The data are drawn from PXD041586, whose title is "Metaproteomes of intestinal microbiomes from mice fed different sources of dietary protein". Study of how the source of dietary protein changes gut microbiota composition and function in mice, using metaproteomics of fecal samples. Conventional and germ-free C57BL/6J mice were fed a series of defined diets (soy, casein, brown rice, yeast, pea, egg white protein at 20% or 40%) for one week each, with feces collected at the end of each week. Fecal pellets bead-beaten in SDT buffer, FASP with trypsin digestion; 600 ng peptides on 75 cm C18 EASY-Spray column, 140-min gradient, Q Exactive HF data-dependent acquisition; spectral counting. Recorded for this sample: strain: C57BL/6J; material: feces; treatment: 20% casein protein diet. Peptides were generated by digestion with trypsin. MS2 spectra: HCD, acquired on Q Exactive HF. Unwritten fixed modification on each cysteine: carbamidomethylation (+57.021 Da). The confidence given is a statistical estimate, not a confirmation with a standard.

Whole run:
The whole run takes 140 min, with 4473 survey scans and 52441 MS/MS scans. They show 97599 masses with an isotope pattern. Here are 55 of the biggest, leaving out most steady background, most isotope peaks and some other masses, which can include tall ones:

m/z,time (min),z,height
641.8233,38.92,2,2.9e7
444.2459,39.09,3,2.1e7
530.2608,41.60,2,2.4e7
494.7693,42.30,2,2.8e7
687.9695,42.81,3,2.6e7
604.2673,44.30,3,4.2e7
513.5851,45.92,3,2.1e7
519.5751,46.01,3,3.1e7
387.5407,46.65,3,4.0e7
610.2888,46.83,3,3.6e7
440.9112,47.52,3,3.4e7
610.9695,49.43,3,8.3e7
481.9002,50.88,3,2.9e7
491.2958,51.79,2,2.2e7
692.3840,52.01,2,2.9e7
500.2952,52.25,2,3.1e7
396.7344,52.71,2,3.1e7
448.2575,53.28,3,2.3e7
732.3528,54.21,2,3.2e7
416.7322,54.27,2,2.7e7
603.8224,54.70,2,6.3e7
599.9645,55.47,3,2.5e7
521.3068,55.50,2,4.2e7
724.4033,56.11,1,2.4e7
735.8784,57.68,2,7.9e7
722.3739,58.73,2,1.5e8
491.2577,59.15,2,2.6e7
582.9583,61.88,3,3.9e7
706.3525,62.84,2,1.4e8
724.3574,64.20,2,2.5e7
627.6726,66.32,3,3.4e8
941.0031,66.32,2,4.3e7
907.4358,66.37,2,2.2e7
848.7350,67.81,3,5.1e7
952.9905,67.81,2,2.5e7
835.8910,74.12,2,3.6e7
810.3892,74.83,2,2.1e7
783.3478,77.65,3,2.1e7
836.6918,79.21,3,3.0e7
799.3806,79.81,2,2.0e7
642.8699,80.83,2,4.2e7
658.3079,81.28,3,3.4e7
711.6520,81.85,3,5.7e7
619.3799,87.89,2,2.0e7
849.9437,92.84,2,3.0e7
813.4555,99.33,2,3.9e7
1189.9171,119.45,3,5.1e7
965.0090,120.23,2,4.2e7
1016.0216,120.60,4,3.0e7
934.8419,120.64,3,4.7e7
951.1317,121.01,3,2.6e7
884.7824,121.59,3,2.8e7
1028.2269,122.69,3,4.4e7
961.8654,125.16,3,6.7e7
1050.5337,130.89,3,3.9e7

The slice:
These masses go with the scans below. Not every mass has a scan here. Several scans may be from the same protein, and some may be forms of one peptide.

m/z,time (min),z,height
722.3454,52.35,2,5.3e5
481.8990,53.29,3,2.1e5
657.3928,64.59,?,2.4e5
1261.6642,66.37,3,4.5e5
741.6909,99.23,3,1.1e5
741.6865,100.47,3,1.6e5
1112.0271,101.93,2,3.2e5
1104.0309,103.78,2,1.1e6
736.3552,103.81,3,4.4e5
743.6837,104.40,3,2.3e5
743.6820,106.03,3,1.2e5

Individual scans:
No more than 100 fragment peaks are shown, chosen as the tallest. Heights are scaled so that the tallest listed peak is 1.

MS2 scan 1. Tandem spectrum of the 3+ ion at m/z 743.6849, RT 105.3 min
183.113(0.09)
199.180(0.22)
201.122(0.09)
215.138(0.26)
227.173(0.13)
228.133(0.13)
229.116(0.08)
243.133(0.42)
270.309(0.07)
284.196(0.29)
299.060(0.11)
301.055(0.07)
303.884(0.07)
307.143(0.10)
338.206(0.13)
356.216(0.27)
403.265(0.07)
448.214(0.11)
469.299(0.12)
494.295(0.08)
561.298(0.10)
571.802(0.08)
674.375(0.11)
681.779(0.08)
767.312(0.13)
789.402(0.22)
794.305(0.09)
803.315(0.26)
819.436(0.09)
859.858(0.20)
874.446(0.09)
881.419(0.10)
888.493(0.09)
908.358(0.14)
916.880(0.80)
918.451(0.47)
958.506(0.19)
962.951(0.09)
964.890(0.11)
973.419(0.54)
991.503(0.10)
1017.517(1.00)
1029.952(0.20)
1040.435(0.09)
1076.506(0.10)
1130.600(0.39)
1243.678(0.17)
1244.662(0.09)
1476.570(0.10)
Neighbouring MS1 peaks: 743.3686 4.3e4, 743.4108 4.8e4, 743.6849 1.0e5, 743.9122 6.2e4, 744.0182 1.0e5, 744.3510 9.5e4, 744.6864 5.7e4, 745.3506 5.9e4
Ion assignments:
307.143,y2
767.312,y6
1040.435,y8
1476.570,y12
803.315,y13++
859.858,y14++
916.880,y15++
973.419,y16++
1029.952,y17++
284.196,b3
1076.506,b10
794.305,y13-H2O++
908.358,y15-NH3++
494.295,b5-NH3
Best candidate: GLIINLEDGEICLNSMQCK with a sodium ion in place of a proton (+21.982 Da) (unlocalised)
ID confidence: 0.90
Source protein: Colipase (Clps, Q9CQC2, Mus musculus)

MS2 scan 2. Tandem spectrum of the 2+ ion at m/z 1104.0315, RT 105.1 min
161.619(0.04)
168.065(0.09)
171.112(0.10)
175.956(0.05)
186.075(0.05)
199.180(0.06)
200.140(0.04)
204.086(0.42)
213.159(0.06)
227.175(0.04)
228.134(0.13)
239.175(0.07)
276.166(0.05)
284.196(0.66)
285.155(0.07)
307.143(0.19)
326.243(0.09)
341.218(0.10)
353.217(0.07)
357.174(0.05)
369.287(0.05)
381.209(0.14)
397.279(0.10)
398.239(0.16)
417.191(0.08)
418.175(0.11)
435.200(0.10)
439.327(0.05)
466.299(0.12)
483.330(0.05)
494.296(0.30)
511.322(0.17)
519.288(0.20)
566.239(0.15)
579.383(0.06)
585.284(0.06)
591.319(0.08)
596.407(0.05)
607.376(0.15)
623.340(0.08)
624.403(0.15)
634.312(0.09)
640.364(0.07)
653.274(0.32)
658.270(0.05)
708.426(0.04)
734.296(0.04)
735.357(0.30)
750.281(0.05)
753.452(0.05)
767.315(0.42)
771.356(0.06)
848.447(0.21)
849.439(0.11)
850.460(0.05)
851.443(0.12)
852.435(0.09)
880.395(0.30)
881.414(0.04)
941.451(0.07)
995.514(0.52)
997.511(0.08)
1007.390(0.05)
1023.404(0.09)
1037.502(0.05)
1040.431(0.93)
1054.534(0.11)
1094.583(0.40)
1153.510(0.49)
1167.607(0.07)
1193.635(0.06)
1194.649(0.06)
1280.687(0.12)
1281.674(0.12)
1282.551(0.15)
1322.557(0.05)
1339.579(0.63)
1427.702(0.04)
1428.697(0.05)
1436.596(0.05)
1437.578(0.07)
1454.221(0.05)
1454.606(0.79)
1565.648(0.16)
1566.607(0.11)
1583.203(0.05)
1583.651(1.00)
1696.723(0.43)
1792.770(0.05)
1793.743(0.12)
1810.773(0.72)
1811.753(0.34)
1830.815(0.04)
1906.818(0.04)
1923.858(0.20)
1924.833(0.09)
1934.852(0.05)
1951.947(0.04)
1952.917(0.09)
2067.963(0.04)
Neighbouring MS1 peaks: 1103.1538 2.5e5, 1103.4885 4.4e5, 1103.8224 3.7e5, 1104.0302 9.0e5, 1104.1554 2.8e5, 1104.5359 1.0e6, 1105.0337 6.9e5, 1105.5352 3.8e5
Against scan 1, the neutral mass is about 21.98 Da lighter. The peaks in common include that scan's b3, y2, y6 and y8. Shifted by that mass: that scan's b10 to 1054.534, y12 to 1454.606.
Ion assignments:
307.143,y2
435.200,y3
566.239,y4
653.274,y5
767.315,y6
880.395,y7
1040.431,y8
1153.510,y9
1282.551,y10
1339.579,y11
1454.606,y12
1583.651,y13
1696.723,y14
1810.773,y15
1923.858,y16
171.112,b2
284.196,b3
397.279,b4
511.322,b5
624.403,b6
753.452,b7
1054.534,b10
1167.607,b11
417.191,y3-H2O
418.175,y3-NH3
750.281,y6-NH3
1023.404,y8-NH3
1322.557,y11-NH3
1436.596,y12-H2O
1437.578,y12-NH3
1565.648,y13-H2O
1566.607,y13-NH3
1792.770,y15-H2O
1793.743,y15-NH3
1906.818,y16-NH3
494.296,b5-NH3
607.376,b6-NH3
850.460,b8-H2O
851.443,b8-NH3
1037.502,b10-NH3
369.287,a4
483.330,a5
596.407,a6
199.180,int(LI-CO)
200.140,int(IN-CO)
227.175,int(LI)
228.134,int(IN)
341.218,int(IIN)
357.174,int(NLE)
Best candidate: GLIINLEDGEICLNSMQCK
ID confidence: 0.99
Source protein: Colipase (Clps, Q9CQC2, Mus musculus)

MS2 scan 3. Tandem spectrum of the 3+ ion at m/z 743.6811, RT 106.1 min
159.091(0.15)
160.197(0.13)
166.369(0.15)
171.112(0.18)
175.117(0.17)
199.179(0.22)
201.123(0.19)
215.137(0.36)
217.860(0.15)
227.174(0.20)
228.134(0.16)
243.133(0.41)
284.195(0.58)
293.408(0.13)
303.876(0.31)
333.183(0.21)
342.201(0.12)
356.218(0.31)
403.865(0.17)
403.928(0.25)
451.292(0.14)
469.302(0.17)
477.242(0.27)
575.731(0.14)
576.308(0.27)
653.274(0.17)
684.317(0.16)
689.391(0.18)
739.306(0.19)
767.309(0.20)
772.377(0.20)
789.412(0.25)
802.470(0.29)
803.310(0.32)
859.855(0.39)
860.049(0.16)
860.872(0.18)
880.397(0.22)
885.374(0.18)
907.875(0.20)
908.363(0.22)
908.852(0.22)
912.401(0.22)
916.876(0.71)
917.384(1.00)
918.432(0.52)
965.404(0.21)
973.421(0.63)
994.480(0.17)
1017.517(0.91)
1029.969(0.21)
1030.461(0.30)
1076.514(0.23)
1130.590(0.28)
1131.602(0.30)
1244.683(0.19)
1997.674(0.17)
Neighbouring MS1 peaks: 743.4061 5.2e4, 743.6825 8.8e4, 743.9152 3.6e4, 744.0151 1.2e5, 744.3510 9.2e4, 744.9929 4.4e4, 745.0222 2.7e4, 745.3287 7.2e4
The same precursor as scan 1. A modification may sit on another residue here, which would move the fragments between the two sites. The peaks in common include scan 1's b3, b10, y6, y13++, y14++, y15++, y16++ and y17++.
Ion assignments:
653.274,y5
767.309,y6
880.397,y7
803.310,y13++
859.855,y14++
916.876,y15++
973.421,y16++
1029.969,y17++
171.112,b2
284.195,b3
1076.514,b10
907.875,y15-H2O++
908.363,y15-NH3++
917.384,y15++ iso1
1030.461,y17++ iso1
Best candidate: GLIINLEDGEICLNSMQCK and a sodium ion in place of a proton (+21.982 Da), position not fixed by the fragments
ID confidence: 0.90
Source protein: Colipase (Clps, Q9CQC2, Mus musculus)

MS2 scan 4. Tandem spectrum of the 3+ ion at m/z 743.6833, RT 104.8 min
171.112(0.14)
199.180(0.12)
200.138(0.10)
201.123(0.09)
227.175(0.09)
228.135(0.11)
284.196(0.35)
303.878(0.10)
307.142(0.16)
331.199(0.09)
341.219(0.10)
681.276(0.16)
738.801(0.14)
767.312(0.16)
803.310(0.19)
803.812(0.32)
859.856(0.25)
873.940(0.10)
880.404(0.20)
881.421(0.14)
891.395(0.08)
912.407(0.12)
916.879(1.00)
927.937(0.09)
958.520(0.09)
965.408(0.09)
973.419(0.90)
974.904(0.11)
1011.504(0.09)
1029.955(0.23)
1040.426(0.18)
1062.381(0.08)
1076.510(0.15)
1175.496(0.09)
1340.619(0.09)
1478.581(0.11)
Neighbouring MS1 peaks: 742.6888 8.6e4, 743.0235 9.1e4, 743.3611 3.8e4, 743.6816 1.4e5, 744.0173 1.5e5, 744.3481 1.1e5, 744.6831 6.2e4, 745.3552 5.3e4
The same precursor as scan 1 and at about the same time. A modification may sit on another residue here, which would move the fragments between the two sites. Shared peaks include that scan's y2, y6, y8, y13++, y14++, y15++, y16++ and y17++.
Ion assignments:
307.142,y2
767.312,y6
880.404,y7
1040.426,y8
681.276,y11++
738.801,y12++
803.310,y13++
859.856,y14++
916.879,y15++
973.419,y16++
1029.955,y17++
171.112,b2
284.196,b3
1076.510,b10
199.180,int(LI-CO)
200.138,int(IN-CO)
227.175,int(LI)
228.135,int(IN)
341.219,int(IIN)
803.812,y13++ iso1
Best candidate: GLIINLEDGEICLNSMQCK with a sodium ion in place of a proton (+21.982 Da) (unlocalised)
ID confidence: 0.90
Source protein: Colipase (Clps, Q9CQC2, Mus musculus)

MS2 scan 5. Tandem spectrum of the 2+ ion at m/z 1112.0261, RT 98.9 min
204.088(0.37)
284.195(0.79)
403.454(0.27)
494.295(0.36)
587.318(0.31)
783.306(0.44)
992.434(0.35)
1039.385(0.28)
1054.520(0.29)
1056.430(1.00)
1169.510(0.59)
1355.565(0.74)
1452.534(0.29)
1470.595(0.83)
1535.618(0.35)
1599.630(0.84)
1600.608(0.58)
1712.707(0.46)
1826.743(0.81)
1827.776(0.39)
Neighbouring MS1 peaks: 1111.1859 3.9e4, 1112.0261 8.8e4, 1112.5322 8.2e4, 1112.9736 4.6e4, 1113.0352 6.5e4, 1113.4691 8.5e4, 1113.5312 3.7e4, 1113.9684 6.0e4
Relative to scan 2, the neutral mass is about 15.99 Da heavier. The peaks in common include that scan's b3 and b10. Moved by the same mass: scan 2's y6 to 783.306, y8 to 1056.430, y9 to 1169.510, y11 to 1355.565, y12 to 1470.595.
Ion assignments:
783.306,y6
1056.430,y8
1169.510,y9
1355.565,y11
1470.595,y12
1599.630,y13
1712.707,y14
1826.743,y15
284.195,b3
1054.520,b10
1039.385,y8-NH3
494.295,b5-NH3
Best candidate: GLIINLEDGEICLNSM[Oxidation]QCK
ID confidence: 0.99
Source protein: Colipase (Clps, Q9CQC2, Mus musculus)

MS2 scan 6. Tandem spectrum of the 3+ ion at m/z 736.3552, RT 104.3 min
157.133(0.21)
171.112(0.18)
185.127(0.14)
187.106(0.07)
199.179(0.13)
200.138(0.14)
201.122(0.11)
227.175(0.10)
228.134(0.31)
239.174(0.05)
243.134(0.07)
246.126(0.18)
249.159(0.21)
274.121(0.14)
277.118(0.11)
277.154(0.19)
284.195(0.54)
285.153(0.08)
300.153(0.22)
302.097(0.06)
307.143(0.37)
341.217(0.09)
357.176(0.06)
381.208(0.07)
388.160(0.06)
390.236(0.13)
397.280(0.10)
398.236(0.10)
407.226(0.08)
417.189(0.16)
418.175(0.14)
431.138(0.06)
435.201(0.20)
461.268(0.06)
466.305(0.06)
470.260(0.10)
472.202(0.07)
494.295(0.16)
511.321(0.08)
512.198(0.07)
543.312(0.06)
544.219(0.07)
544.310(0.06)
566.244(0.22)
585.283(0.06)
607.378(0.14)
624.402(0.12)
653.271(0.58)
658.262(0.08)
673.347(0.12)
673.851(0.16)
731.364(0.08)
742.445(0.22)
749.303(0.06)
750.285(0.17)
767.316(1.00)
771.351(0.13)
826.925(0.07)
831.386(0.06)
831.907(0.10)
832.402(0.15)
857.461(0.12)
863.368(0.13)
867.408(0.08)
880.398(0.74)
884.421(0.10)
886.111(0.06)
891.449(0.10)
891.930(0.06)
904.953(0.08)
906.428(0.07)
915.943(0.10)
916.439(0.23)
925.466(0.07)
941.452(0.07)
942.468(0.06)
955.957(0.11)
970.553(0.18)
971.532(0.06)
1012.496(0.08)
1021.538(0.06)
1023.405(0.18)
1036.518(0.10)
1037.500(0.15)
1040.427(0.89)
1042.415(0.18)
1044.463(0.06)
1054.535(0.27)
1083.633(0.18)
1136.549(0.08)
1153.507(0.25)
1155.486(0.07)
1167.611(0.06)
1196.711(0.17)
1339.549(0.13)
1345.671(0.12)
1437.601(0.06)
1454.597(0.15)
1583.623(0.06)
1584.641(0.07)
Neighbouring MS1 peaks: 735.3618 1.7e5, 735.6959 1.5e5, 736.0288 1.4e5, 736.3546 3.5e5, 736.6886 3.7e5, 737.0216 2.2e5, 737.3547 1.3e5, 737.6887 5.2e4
Same neutral mass as scan 2, at another charge. Shared peaks include scan 2's y4, y5, y6, y7, y8, y9, y12 and y13.
Ion assignments:
307.143,y2
435.201,y3
566.244,y4
653.271,y5
767.316,y6
880.398,y7
1040.427,y8
1153.507,y9
1454.597,y12
1583.623,y13
171.112,b2
284.195,b3
397.280,b4
511.321,b5
624.402,b6
1054.535,b10
1167.611,b11
417.189,y3-H2O
418.175,y3-NH3
749.303,y6-H2O
750.285,y6-NH3
863.368,y7-NH3
1023.405,y8-NH3
512.198,y8-NH3++
494.295,b5-NH3
607.378,b6-NH3
1036.518,b10-H2O
1037.500,b10-NH3
199.179,int(LI-CO)
200.138,int(IN-CO)
227.175,int(LI)
228.134,int(IN)
243.134,int(LE)
246.126,int(IC-CO)
274.121,int(IC)
300.153,int(GEI)
302.097,int(EDG)
341.217,int(IIN)
357.176,int(NLE)
388.160,int(CLN)
431.138,int(EDGE)
470.260,int(INLE)
472.202,int(NLED)
Best candidate: GLIINLEDGEICLNSMQCK
ID confidence: 0.99
Source protein: Colipase (Clps, Q9CQC2, Mus musculus)

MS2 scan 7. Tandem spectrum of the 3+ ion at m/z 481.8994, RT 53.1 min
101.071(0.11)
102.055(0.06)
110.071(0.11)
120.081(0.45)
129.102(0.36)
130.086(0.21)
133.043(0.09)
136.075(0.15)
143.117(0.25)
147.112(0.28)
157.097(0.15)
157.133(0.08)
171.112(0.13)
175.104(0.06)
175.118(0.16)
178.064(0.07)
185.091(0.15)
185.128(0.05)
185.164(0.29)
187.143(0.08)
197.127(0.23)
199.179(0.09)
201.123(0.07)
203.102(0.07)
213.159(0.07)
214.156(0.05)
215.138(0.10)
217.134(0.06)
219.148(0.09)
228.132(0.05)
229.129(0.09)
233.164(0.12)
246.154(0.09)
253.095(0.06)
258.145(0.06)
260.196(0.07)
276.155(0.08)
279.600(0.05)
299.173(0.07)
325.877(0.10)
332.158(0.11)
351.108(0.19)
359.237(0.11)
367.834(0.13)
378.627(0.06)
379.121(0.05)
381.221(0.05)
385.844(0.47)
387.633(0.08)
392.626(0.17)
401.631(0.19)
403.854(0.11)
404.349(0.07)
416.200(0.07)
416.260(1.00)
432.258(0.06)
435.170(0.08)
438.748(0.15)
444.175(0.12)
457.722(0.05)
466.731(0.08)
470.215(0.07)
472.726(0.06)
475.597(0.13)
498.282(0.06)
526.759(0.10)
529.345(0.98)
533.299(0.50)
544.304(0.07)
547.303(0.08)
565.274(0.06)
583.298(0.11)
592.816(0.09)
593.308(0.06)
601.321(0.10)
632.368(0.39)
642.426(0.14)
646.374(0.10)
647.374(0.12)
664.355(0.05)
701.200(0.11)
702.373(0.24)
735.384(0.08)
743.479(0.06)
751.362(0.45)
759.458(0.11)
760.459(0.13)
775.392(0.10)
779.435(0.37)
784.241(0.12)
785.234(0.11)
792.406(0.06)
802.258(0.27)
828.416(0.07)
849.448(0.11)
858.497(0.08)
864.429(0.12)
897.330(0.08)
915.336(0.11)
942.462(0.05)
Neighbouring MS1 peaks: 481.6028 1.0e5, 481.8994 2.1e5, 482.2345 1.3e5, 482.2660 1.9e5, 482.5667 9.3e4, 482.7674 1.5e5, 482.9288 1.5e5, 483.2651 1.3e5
Ion assignments:
175.118,y1
246.154,y2
359.237,y3
416.260,y4
529.345,y5
642.426,y6
743.479,y7
858.497,y8
498.282,y9++
701.200,b5
351.108,b5++
802.258,b6
401.631,b6++
915.336,b7
229.129,y2-NH3
784.241,b6-H2O
785.234,b6-NH3
392.626,b6-H2O++
897.330,b7-H2O
133.043,a1
101.071,imm(Q)
110.071,imm(H)
Best candidate: CCQHDTILGIAR
ID confidence: 0.99
Source protein: Colipase (Clps, Q9CQC2, Mus musculus)

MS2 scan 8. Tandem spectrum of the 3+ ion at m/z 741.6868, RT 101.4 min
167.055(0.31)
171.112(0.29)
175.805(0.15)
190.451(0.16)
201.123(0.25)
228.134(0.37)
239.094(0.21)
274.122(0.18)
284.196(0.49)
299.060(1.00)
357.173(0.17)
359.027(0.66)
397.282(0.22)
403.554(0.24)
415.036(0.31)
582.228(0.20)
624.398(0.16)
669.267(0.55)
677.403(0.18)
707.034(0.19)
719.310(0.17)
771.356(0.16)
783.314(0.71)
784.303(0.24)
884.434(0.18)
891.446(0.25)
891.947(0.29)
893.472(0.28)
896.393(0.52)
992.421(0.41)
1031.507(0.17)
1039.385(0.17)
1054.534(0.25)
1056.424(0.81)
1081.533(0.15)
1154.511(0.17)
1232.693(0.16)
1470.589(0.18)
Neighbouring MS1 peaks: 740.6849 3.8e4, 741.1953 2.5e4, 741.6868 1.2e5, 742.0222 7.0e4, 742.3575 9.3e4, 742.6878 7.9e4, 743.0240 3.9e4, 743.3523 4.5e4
The same neutral mass as scan 5, in a different charge state, but 2 min later. Recurring here: that scan's b3, b10, y6, y8 and y12.
Ion assignments:
582.228,y4
669.267,y5
783.314,y6
896.393,y7
1056.424,y8
1470.589,y12
171.112,b2
284.196,b3
397.282,b4
624.398,b6
1054.534,b10
719.310,y6-CH4SO
992.421,y8-CH4SO
1039.385,y8-NH3
357.173,int(NLE)
Best candidate: GLIINLEDGEICLNSM[Oxidation]QCK
ID confidence: 0.99
Source protein: Colipase (Clps, Q9CQC2, Mus musculus)

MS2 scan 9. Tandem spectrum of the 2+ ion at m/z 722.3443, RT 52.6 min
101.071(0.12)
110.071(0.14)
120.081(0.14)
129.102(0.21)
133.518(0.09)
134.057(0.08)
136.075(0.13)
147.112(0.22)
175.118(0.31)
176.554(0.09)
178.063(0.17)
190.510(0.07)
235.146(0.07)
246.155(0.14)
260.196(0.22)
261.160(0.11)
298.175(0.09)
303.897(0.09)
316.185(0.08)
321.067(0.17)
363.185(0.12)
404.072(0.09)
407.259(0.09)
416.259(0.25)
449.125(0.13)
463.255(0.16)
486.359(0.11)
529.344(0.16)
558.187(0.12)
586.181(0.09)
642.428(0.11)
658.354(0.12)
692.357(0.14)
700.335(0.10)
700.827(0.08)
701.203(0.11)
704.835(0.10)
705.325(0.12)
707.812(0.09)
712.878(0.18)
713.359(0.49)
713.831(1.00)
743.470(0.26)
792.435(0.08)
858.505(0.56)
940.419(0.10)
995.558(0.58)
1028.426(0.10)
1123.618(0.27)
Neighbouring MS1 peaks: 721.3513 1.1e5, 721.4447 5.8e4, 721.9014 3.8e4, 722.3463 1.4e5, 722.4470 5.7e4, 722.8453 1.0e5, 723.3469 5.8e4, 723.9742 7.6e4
The same neutral mass as scan 7, in a different charge state and at about the same time. Recurring here: scan 7's b5, y1, y2, y4, y5, y6, y7 and y8.
Ion assignments:
175.118,y1
246.155,y2
416.259,y4
529.344,y5
642.428,y6
743.470,y7
858.505,y8
995.558,y9
1123.618,y10
321.067,b2
449.125,b3
586.181,b4
701.203,b5
1028.426,b8
558.187,a4
713.831,p-NH3++
101.071,imm(Q)
110.071,imm(H)
Best candidate: CCQHDTILGIAR
ID confidence: 0.99
Source protein: Colipase (Clps, Q9CQC2, Mus musculus)

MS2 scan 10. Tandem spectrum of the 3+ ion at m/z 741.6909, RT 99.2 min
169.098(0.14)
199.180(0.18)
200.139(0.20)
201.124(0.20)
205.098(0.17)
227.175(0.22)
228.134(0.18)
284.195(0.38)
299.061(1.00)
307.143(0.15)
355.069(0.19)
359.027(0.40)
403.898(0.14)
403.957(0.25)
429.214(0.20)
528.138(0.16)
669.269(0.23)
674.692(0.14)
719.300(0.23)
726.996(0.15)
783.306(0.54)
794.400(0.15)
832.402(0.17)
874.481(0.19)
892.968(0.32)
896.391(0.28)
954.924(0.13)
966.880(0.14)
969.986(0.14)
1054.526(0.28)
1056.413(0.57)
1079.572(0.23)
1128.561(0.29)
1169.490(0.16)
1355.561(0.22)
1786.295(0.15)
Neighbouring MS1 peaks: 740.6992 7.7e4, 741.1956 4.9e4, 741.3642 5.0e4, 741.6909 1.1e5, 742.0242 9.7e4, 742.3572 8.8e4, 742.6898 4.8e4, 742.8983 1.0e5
The same precursor as scan 8, but 2 min earlier. Shared peaks include scan 8's b3, b10, y5, y6, y7 and y8.
Ion assignments:
307.143,y2
669.269,y5
783.306,y6
896.391,y7
1056.413,y8
1169.490,y9
1355.561,y11
284.195,b3
1054.526,b10
Best candidate: GLIINLEDGEICLNSM[Oxidation]QCK
ID confidence: 0.90
Source protein: Colipase (Clps, Q9CQC2, Mus musculus)

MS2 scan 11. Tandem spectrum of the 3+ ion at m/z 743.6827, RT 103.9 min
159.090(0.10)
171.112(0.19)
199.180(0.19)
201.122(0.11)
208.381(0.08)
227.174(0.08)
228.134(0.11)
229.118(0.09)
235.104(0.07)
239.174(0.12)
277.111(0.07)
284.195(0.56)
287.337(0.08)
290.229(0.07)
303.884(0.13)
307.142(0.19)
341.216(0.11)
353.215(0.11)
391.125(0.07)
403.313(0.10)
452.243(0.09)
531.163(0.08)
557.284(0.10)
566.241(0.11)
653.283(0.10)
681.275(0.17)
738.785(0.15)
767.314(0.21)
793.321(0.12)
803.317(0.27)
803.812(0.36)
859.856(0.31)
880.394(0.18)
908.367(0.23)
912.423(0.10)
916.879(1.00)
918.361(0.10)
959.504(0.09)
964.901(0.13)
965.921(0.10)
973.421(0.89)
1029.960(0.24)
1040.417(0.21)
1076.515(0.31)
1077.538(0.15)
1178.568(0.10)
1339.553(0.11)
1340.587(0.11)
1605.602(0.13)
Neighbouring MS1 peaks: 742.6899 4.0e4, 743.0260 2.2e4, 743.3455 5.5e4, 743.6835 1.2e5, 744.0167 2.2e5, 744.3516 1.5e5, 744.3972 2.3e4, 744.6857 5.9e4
The same precursor as scan 4. The peaks in common include that scan's y8, y11++, y12++, y13++, y14++, y15++, y16++ and y17++.
Ion assignments:
307.142,y2
566.241,y4
767.314,y6
880.394,y7
1040.417,y8
681.275,y11++
738.785,y12++
1605.602,y13
803.317,y13++
859.856,y14++
916.879,y15++
973.421,y16++
1029.960,y17++
171.112,b2
284.195,b3
1076.515,b10
908.367,y15-NH3++
964.901,y16-NH3++
199.180,int(LI-CO)
227.174,int(LI)
228.134,int(IN)
341.216,int(IIN)
803.812,y13++ iso1
Best candidate: GLIINLEDGEICLNSMQCK, carrying a sodium ion in place of a proton (+21.982 Da) at an undetermined site
ID confidence: 0.90
Source protein: Colipase (Clps, Q9CQC2, Mus musculus)

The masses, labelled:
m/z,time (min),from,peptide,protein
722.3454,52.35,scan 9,CCQHDTILGIAR,Clps
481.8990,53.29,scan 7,CCQHDTILGIAR,Clps
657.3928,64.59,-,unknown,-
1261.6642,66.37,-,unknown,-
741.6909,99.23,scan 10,GLIINLEDGEICLNSM[Oxidation]QCK,Clps
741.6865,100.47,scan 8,GLIINLEDGEICLNSM[Oxidation]QCK,Clps
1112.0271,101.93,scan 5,GLIINLEDGEICLNSM[Oxidation]QCK,Clps
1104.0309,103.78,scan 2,GLIINLEDGEICLNSMQCK,Clps
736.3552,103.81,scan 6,GLIINLEDGEICLNSMQCK,Clps
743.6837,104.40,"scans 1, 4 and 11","GLIINLEDGEICLNSMQCK and a sodium ion in place of a proton (+21.982 Da), position not fixed by the fragments",Clps
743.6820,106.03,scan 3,"GLIINLEDGEICLNSMQCK plus a sodium ion in place of a proton (+21.982 Da), site not determined",Clps

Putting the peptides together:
- Scans 1, 2, 3, 4, 5, 6, 7, 8, 9, 10 and 11: 2 peptides of Colipase (Clps, Q9CQC2, Mus musculus). These scans cover residues 24-42 and 45-56 of its 113 residues.